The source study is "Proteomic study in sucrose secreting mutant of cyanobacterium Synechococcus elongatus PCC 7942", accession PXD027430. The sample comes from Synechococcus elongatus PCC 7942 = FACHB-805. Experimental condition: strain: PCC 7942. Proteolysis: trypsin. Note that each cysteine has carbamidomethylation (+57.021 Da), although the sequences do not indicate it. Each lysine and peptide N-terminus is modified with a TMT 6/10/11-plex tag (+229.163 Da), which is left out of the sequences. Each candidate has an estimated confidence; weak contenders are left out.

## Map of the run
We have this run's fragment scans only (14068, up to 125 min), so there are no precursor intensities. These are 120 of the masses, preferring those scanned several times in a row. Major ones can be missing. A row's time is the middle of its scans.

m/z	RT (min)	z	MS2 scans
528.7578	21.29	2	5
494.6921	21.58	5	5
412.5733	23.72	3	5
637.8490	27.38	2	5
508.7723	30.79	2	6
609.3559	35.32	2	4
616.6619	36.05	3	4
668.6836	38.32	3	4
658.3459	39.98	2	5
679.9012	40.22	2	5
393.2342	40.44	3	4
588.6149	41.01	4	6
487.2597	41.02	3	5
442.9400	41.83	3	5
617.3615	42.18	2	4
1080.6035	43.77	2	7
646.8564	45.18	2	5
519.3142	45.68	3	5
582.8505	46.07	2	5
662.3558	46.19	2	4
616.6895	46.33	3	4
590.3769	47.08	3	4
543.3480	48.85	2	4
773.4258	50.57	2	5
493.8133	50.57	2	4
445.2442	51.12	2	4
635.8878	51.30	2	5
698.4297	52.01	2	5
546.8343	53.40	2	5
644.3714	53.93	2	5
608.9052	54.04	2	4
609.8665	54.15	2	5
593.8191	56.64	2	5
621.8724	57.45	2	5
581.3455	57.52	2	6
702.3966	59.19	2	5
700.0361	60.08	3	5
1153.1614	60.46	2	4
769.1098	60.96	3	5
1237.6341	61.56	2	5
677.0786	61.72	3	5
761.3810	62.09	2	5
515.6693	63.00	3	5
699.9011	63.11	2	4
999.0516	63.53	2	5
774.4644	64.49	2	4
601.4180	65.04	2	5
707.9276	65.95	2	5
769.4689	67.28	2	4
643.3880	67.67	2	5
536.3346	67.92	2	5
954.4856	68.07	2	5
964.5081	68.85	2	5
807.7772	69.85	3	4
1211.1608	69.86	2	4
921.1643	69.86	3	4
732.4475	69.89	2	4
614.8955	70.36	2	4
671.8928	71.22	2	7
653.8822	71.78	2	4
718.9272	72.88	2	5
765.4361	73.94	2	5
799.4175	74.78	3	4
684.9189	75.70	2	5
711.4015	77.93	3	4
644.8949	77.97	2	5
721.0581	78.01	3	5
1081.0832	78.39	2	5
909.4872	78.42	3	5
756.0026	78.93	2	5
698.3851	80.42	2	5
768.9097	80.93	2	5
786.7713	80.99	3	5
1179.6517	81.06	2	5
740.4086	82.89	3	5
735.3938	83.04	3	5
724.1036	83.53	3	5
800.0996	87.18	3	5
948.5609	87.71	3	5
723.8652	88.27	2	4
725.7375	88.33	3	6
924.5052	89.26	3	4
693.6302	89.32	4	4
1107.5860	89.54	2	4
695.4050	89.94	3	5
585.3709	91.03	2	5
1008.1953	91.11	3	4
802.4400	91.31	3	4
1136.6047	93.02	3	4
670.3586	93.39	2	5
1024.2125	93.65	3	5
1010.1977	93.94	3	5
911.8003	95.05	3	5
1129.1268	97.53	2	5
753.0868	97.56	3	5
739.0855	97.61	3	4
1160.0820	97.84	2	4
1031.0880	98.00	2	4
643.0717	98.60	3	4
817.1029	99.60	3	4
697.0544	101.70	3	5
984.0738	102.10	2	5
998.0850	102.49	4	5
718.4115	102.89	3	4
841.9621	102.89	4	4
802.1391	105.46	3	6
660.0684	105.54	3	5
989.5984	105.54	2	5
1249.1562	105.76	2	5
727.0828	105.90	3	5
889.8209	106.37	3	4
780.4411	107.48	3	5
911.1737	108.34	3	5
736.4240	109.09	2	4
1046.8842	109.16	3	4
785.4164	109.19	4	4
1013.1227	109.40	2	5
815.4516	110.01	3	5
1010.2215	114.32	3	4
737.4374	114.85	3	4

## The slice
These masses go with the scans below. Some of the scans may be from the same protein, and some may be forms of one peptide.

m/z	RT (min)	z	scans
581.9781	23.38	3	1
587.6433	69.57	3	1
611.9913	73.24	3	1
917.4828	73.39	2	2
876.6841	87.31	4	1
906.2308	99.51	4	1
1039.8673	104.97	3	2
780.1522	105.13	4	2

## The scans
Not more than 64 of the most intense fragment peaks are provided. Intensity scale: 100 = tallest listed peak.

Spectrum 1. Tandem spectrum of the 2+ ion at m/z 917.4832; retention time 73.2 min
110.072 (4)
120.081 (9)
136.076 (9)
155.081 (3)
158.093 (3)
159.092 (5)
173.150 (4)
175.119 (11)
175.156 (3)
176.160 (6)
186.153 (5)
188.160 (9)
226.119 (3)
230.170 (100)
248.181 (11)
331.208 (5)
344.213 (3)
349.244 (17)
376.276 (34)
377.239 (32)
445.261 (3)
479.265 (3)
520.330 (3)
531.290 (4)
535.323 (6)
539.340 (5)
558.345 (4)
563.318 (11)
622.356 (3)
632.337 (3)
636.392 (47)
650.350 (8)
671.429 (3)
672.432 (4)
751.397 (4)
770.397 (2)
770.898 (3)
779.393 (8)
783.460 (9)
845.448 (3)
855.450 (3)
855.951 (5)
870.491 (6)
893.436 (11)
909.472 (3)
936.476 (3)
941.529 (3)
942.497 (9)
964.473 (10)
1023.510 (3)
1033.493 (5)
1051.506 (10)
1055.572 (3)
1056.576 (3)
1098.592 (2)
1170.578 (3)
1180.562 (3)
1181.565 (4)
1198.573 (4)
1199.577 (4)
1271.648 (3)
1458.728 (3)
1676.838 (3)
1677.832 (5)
Fragment matches: 376.276 [y1 +K] | 539.340 [y2 +Y] | 636.392 [y3 +P] | 783.460 [y4 +F] | 870.491 [y5 +S] | 941.529 [y6 +A] | 1055.572 [y7 +N] | 1271.648 [y9 +SE] | 377.239 [b1 +F] | 563.318 [b2 +W] | 650.350 [b3 +S] | 779.393 [b4 +E] | 893.436 [b5 +N] | 964.473 [b6 +A] | 1051.506 [b7 +S] | 1198.573 [b8 +F] | 632.337 [b3-H2O] | 1033.493 [b7-H2O] | 1180.562 [b8-H2O] | 349.244 [a1] | 535.323 [a2] | 622.356 [a3] | 751.397 [a4] | 936.476 [a6] | 1023.510 [a7] | 1170.578 [a8] | 120.081 [imm. F] | 136.076 [imm. Y] | 159.092 [imm. W] | 230.170 [tag ion] | 1056.576 [y7 M+1] | 1199.577 [b8 M+1]
Match: FWSENASFPYK 99%

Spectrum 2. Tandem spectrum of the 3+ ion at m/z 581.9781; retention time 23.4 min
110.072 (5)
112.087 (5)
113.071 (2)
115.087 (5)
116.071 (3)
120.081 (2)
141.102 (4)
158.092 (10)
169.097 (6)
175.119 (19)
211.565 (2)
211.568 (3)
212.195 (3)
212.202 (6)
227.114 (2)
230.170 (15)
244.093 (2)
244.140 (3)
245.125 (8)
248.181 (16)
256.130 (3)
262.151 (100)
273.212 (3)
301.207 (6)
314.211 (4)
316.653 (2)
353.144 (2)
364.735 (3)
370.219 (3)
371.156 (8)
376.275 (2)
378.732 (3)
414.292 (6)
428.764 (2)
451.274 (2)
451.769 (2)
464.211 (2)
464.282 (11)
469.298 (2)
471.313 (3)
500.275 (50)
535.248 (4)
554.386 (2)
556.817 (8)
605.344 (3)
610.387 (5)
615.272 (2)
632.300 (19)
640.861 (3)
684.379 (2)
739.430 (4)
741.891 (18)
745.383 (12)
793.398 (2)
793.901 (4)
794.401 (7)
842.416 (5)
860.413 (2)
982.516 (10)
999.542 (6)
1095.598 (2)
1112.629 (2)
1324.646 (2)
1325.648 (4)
Fragment matches: 175.119 [y1 +R] | 262.151 [y2 +S] | 464.211 [y4 +SD] | 535.248 [y5 +A] | 632.300 [y6 +P] | 316.653 [y6++] | 745.383 [y7 +I] | 860.413 [y8 +D] | 301.207 [b1 +A] | 414.292 [b2 +I] | 471.313 [b3 +G] | 314.211 [b4++ +R] | 378.732 [b5++ +E] | 999.542 [b7 +QD] | 500.275 [b7++] | 1112.629 [b8 +I] | 556.817 [b8++] | 605.344 [b9++ +P] | 640.861 [b10++ +A] | 684.379 [b11++ +S] | 741.891 [b12++ +D] | 158.092 [y1-NH3] | 244.140 [y2-H2O] | 245.125 [y2-NH3] | 615.272 [y6-NH3] | 610.387 [b4-NH3] | 739.430 [b5-NH3] | 370.219 [b5-NH3++] | 982.516 [b7-NH3] | 1095.598 [b8-NH3] | 273.212 [a1] | 141.102 [internal PA-CO] | 169.097 [internal PA] | 244.093 [internal QD] | 256.130 [internal PAS] | 371.156 [internal PASD] | 112.087 [imm. R-NH3] | 230.170 [tag ion]
Match: AIGREQDIPASDSR 99%

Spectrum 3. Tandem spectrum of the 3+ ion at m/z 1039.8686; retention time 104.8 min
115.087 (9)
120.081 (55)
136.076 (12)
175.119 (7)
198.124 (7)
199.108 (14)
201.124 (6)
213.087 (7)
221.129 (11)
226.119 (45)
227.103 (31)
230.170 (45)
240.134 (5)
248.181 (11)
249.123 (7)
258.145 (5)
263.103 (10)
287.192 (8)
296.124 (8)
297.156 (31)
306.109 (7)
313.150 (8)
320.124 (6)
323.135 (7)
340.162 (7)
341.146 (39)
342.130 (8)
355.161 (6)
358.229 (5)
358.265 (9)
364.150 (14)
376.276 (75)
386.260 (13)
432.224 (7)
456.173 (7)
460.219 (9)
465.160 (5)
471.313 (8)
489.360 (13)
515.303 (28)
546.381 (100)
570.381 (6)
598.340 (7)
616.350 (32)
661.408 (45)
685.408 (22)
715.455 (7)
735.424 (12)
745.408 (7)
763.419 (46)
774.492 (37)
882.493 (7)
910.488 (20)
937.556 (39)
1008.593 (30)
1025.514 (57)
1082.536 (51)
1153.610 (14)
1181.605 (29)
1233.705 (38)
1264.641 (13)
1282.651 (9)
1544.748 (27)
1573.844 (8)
Fragment matches: 376.276 [y1 +K] | 489.360 [y2 +L] | 546.381 [y3 +G] | 661.408 [y4 +D] | 774.492 [y5 +L] | 937.556 [y6 +Y] | 1008.593 [y7 +A] | 1233.705 [y9 +PQ] | 1573.844 [y12 +PEN] | 287.192 [b1 +G] | 386.260 [b2 +V] | 515.303 [b3 +E] | 616.350 [b4 +T] | 763.419 [b5 +F] | 910.488 [b6 +F] | 1025.514 [b7 +D] | 1082.536 [b8 +G] | 1181.605 [b9 +V] | 1282.651 [b10 +T] | 1544.748 [b12 +FD] | 598.340 [b4-H2O] | 745.408 [b5-H2O] | 1264.641 [b10-H2O] | 358.265 [a2] | 735.424 [a5] | 882.493 [a6] | 1153.610 [a9] | 198.124 [internal PQ-CO] | 199.108 [internal PE-CO] | 201.124 [internal VT] | 213.087 [internal DP] | 221.129 [internal TF-CO] | 226.119 [internal PQ] | 227.103 [internal PE] | 240.134 [internal GVT-H2O] | 249.123 [internal TF] | 258.145 [internal GVT] | 263.103 [internal FD] | 297.156 [internal PQA] | 320.124 [internal FDG] | 323.135 [internal PEN-H2O] | 340.162 [internal NPQ] | 341.146 [internal PEN] | 342.130 [internal DPE] | 364.150 [internal TFD] | 456.173 [internal DPEN] | 460.219 [internal PQAY] | 120.081 [imm. F] | 136.076 [imm. Y] | 230.170 [tag ion]
Match: GVETFFDGVTFDPENPQAYLDGLK 99%

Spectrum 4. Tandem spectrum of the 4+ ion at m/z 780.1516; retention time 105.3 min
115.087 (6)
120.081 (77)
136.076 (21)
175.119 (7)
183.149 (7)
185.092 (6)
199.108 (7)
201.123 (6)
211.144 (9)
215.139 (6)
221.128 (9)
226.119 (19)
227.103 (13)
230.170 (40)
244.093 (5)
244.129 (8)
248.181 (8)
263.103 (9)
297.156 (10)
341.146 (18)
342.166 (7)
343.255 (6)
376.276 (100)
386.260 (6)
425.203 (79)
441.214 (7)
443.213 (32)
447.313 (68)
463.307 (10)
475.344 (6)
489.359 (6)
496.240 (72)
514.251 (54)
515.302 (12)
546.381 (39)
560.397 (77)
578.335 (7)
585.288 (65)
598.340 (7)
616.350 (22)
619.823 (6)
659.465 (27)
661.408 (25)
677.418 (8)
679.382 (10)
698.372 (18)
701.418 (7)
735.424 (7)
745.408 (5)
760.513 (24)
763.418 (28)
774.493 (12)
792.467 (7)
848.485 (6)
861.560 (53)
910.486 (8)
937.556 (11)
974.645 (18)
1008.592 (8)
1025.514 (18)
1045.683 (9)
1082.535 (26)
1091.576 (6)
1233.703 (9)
Same neutral mass as scan 3, at another charge. Recurring here: that scan's y1, y2, y3, y4, y5, y6, y7 and y9.
Fragment matches: 376.276 [y1 +K] | 489.359 [y2 +L] | 546.381 [y3 +G] | 661.408 [y4 +D] | 774.493 [y5 +L] | 937.556 [y6 +Y] | 1008.592 [y7 +A] | 1233.703 [y9 +PQ] | 386.260 [b2 +GV] | 515.302 [b3 +E] | 616.350 [b4 +T] | 763.418 [b5 +F] | 910.486 [b6 +F] | 1025.514 [b7 +D] | 1082.535 [b8 +G] | 598.340 [b4-H2O] | 745.408 [b5-H2O] | 735.424 [a5] | 297.156 [internal PQA] | 341.146 [internal PEN] | 120.081 [imm. F] | 136.076 [imm. Y] | 230.170 [tag ion]
Match: GVETFFDGVTFDPENPQAYLDGLK 99%

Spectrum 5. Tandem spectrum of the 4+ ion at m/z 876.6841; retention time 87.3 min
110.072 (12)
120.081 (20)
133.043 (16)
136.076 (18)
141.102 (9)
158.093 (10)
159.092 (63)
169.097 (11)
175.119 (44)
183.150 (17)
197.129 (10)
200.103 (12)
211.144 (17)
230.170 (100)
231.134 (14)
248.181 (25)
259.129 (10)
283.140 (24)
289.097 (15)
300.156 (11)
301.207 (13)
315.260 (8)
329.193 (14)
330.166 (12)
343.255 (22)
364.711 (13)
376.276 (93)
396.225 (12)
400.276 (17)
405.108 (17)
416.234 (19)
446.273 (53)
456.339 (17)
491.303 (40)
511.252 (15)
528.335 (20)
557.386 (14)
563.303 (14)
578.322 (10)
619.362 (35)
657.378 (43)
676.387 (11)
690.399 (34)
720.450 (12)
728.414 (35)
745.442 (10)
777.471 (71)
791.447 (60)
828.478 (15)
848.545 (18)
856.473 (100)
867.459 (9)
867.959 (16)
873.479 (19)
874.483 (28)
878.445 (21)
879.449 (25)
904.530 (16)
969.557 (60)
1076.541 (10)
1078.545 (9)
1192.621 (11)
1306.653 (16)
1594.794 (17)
Fragment matches: 376.276 [y1 +K] | 491.303 [y2 +D] | 619.362 [y3 +Q] | 690.399 [y4 +A] | 791.447 [y5 +T] | 396.225 [y5++] | 904.530 [y6 +I] | 1192.621 [y8 +CQ] | 301.207 [b1 +A] | 400.276 [b2 +V] | 528.335 [b3 +Q] | 657.378 [b4 +E] | 728.414 [b5 +A] | 856.473 [b6 +Q] | 969.557 [b7 +I] | 828.478 [a6] | 141.102 [internal PA-CO] | 169.097 [internal PA] | 200.103 [internal AQ] | 283.140 [internal PAN] | 289.097 [internal CQ] | 405.108 [internal CED] | 511.252 [internal PANLD] | 133.043 [imm. C(cam)] | 159.092 [imm. W] | 230.170 [tag ion]
Match: AVQEAQIWCEDPANLDELCQITAQDK 99%
Likely co-fragmented peptide: GEFLSDAQLDALSR (2+, m/z 875.96): 175.119 [y1] | 416.234 [b2] | 446.273 [y4] | 563.303 [b3] | 676.387 [b4] | 873.479 [y8] | 878.445 [b6]

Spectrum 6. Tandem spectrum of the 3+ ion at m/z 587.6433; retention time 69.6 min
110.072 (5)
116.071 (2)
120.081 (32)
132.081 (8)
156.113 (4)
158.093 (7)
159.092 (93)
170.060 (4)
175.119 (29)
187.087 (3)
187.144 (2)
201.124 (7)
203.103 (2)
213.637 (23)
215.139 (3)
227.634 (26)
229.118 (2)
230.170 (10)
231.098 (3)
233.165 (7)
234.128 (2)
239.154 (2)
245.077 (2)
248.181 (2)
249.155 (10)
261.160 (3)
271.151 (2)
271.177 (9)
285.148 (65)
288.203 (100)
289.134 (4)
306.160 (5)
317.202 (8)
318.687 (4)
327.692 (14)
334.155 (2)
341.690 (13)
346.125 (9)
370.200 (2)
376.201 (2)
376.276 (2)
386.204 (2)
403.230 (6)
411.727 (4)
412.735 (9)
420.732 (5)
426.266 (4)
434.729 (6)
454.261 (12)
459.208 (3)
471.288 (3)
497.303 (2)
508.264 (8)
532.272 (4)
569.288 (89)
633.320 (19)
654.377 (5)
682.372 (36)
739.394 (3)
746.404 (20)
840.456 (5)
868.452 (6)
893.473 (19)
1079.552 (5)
Fragment matches: 175.119 [y1 +R] | 288.203 [y2 +I] | 403.230 [y3 +D] | 532.272 [y4 +E] | 633.320 [y5 +T] | 746.404 [y6 +L] | 893.473 [y7 +F] | 1079.552 [y8 +W] | 317.202 [b1 +S] | 454.261 [b2 +H] | 227.634 [b2++] | 569.288 [b3 +D] | 285.148 [b3++] | 682.372 [b4 +L] | 341.690 [b4++] | 868.452 [b5 +W] | 434.729 [b5++] | 508.264 [b6++ +F] | 158.093 [y1-NH3] | 271.177 [y2-NH3] | 386.204 [y3-NH3] | 426.266 [a2] | 654.377 [a4] | 840.456 [a5] | 187.144 [internal LT-CO] | 201.124 [internal DL-CO] | 203.103 [internal TE-CO] | 215.139 [internal LT] | 229.118 [internal DL] | 231.098 [internal TE] | 233.165 [internal FL-CO] | 245.077 [internal ED] | 261.160 [internal FL] | 306.160 [internal WF-CO] | 334.155 [internal WF] | 346.125 [internal TED] | 459.208 [internal LTED] | 110.072 [imm. H] | 120.081 [imm. F] | 159.092 [imm. W] | 230.170 [tag ion]
Match: SHDLWFLTEDIR 99%

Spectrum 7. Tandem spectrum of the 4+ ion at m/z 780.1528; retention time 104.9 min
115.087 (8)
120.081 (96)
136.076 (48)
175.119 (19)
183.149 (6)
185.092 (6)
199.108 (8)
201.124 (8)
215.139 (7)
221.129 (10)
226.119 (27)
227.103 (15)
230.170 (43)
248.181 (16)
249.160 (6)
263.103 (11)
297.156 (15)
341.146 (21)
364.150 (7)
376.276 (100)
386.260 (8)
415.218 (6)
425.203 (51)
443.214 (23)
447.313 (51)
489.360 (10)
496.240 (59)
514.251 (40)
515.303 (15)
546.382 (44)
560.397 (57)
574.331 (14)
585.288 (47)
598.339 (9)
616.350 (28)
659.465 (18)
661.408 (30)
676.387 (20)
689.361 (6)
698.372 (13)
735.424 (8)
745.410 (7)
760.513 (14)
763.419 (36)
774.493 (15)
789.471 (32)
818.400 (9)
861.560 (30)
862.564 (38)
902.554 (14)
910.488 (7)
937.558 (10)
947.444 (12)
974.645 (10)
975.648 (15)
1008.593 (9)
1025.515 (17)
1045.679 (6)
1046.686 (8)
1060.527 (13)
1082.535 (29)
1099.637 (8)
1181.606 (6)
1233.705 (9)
Same neutral mass as scan 3, in a different charge state and at about the same time. Shared peaks include scan 3's y1, y2, y3, y4, y5, y6, y7 and y9.
Fragment matches: 376.276 [y1 +K] | 489.360 [y2 +L] | 546.382 [y3 +G] | 661.408 [y4 +D] | 774.493 [y5 +L] | 937.558 [y6 +Y] | 1008.593 [y7 +A] | 1233.705 [y9 +PQ] | 386.260 [b2 +GV] | 515.303 [b3 +E] | 616.350 [b4 +T] | 763.419 [b5 +F] | 910.488 [b6 +F] | 1025.515 [b7 +D] | 1082.535 [b8 +G] | 1181.606 [b9 +V] | 598.339 [b4-H2O] | 745.410 [b5-H2O] | 735.424 [a5] | 297.156 [internal PQA] | 341.146 [internal PEN] | 364.150 [internal TFD] | 120.081 [imm. F] | 136.076 [imm. Y] | 230.170 [tag ion]
Match: GVETFFDGVTFDPENPQAYLDGLK 99%
Likely co-fragmented peptide: FIEGLLQSYLEEDGQTIR (3+, m/z 780.75): 175.119 [y1] | 574.331 [y5] | 676.387 [b4] | 689.361 [y6] | 789.471 [b5] | 818.400 [y7] | 902.554 [b6] | 947.444 [y8] | 1060.527 [y9]

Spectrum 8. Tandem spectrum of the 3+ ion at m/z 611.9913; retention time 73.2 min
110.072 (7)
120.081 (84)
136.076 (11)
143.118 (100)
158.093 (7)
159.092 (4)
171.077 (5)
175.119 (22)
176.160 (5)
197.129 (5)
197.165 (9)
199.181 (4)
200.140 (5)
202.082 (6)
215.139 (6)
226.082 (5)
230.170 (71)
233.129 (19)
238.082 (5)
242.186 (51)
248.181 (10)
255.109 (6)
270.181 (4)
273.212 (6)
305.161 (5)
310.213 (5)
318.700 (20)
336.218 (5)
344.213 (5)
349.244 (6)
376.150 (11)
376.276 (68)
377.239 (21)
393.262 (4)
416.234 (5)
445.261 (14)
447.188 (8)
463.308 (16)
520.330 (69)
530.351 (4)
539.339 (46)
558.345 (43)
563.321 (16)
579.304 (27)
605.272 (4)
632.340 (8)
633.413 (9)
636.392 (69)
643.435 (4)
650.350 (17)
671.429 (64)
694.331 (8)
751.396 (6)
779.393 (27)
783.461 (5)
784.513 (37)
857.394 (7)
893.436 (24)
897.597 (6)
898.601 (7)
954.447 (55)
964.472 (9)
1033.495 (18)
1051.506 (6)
The same neutral mass as scan 1, in a different charge state and at about the same time. Recurring here: scan 1's b4, b5, b6, b7, y1, y2, y3 and y4.
Fragment matches: 376.276 [y1 +K] | 539.339 [y2 +Y] | 636.392 [y3 +P] | 318.700 [y3++] | 783.461 [y4 +F] | 377.239 [b1 +F] | 563.321 [b2 +W] | 650.350 [b3 +S] | 779.393 [b4 +E] | 893.436 [b5 +N] | 964.472 [b6 +A] | 1051.506 [b7 +S] | 632.340 [b3-H2O] | 1033.495 [b7-H2O] | 349.244 [a1] | 751.396 [a4] | 120.081 [imm. F] | 136.076 [imm. Y] | 159.092 [imm. W] | 230.170 [tag ion]
Match: FWSENASFPYK 99%
Likely co-fragmented peptide: NTLIILTSNIGSK (3+, m/z 611.38): 445.261 [b2] | 463.308 [y2] | 520.330 [y3] | 558.345 [b3] | 633.413 [y4] | 671.429 [b4] | 784.513 [b5] | 897.597 [b6]

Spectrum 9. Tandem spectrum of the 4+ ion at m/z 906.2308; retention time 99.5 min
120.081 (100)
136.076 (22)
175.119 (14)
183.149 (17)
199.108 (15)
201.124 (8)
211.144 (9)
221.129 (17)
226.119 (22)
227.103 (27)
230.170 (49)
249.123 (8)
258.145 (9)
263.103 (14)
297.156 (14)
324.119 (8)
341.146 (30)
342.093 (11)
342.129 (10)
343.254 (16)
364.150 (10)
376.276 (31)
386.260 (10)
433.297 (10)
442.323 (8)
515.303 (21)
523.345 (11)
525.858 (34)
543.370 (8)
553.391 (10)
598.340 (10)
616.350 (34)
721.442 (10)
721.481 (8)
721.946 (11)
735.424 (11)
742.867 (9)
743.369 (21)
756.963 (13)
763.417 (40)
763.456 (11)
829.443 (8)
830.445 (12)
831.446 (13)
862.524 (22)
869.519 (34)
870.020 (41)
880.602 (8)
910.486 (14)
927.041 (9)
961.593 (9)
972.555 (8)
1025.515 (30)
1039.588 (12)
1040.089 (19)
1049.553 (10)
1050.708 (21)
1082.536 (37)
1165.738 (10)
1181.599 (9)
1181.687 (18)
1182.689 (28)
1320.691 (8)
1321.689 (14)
Against scan 3, the neutral mass is about 504.31 Da heavier. Shared peaks include that scan's b3, b4, b5, b6, b7, b8, b9 and y1. Moved by the same mass: scan 3's y3 to 1050.708 (y5 here), y4 to 1165.738 (y6 here).
Fragment matches: 376.276 [y1 +K] | 523.345 [y2 +F] | 880.602 [y3 +K] | 1050.708 [y5 +GL] | 525.858 [y5++] | 1165.738 [y6 +D] | 721.442 [y8++ +YL] | 756.963 [y9++ +A] | 869.519 [y11++ +PQ] | 1039.588 [y14++ +PEN] | 386.260 [b2 +GV] | 515.303 [b3 +E] | 616.350 [b4 +T] | 763.417 [b5 +F] | 910.486 [b6 +F] | 1025.515 [b7 +D] | 1082.536 [b8 +G] | 1181.599 [b9 +V] | 598.340 [b4-H2O] | 735.424 [a5] | 199.108 [internal PE-CO] | 201.124 [internal VT] | 221.129 [internal TF-CO] | 226.119 [internal PQ] | 227.103 [internal PE] | 249.123 [internal TF] | 258.145 [internal GVT] | 263.103 [internal FD] | 297.156 [internal PQA] | 324.119 [internal DPE-H2O] | 341.146 [internal PEN] | 342.129 [internal DPE] | 364.150 [internal TFD] | 120.081 [imm. F] | 136.076 [imm. Y] | 230.170 [tag ion] | 721.946 [y8++ M+1] | 870.020 [y11++ M+1] | 1040.089 [y14++ M+1]
Match: GVETFFDGVTFDPENPQAYLDGLKFK 99%

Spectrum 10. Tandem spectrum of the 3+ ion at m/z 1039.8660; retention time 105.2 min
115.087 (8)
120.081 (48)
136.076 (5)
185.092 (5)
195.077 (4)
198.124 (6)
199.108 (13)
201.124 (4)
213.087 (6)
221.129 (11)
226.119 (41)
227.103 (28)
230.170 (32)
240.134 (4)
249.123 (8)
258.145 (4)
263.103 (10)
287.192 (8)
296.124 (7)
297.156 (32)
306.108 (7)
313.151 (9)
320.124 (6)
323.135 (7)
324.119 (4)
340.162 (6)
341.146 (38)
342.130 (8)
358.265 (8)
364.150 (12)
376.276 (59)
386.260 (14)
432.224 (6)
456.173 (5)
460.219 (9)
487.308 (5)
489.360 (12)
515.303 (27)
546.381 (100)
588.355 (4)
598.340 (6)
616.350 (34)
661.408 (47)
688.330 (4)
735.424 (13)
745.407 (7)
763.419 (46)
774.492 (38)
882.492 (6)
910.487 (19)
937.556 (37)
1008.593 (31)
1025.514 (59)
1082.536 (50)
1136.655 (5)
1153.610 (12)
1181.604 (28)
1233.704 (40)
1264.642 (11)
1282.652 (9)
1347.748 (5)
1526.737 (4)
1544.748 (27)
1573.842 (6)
Same neutral mass as scan 4, at another charge and at about the same time. The peaks in common include that scan's y1, y2, y3, y4, y5, y6, y7 and y9.
Fragment matches: 376.276 [y1 +K] | 489.360 [y2 +L] | 546.381 [y3 +G] | 661.408 [y4 +D] | 774.492 [y5 +L] | 937.556 [y6 +Y] | 1008.593 [y7 +A] | 1136.655 [y8 +Q] | 1233.704 [y9 +P] | 1347.748 [y10 +N] | 1573.842 [y12 +PE] | 287.192 [b1 +G] | 386.260 [b2 +V] | 515.303 [b3 +E] | 616.350 [b4 +T] | 763.419 [b5 +F] | 910.487 [b6 +F] | 1025.514 [b7 +D] | 1082.536 [b8 +G] | 1181.604 [b9 +V] | 1282.652 [b10 +T] | 1544.748 [b12 +FD] | 598.340 [b4-H2O] | 745.407 [b5-H2O] | 1264.642 [b10-H2O] | 1526.737 [b12-H2O] | 358.265 [a2] | 487.308 [a3] | 588.355 [a4] | 735.424 [a5] | 882.492 [a6] | 1153.610 [a9] | 185.092 [internal DP-CO] | 198.124 [internal PQ-CO] | 199.108 [internal PE-CO] | 201.124 [internal VT] | 213.087 [internal DP] | 221.129 [internal TF-CO] | 226.119 [internal PQ] | 227.103 [internal PE] | 240.134 [internal GVT-H2O] | 249.123 [internal TF] | 258.145 [internal GVT] | 263.103 [internal FD] | 297.156 [internal PQA] | 320.124 [internal FDG] | 323.135 [internal PEN-H2O] | 324.119 [internal DPE-H2O] | 340.162 [internal NPQ] | 341.146 [internal PEN] | 342.130 [internal DPE] | 364.150 [internal TFD] | 456.173 [internal DPEN] | 460.219 [internal PQAY] | 688.330 [internal PQAYLD] | 120.081 [imm. F] | 136.076 [imm. Y] | 230.170 [tag ion]
Match: GVETFFDGVTFDPENPQAYLDGLK 99%

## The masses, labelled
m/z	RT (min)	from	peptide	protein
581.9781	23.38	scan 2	AIGREQDIPASDSR	nrtA
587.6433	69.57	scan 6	SHDLWFLTEDIR	nrtA
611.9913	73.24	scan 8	FWSENASFPYK	nrtA
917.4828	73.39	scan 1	FWSENASFPYK	nrtA
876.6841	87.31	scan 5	AVQEAQIWCEDPANLDELCQITAQDK	nrtA
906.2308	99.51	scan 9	GVETFFDGVTFDPENPQAYLDGLKFK	nrtA
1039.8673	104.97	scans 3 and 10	GVETFFDGVTFDPENPQAYLDGLK	nrtA
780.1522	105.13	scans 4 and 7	GVETFFDGVTFDPENPQAYLDGLK	nrtA

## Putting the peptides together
- Scans 1, 2, 3, 4, 5, 6, 7, 8, 9 and 10: 6 peptides of Nitrate/nitrite binding protein NrtA (nrtA, P38043). These scans cover residues 290-315, 349-371 and 400-439 of its 443 residues.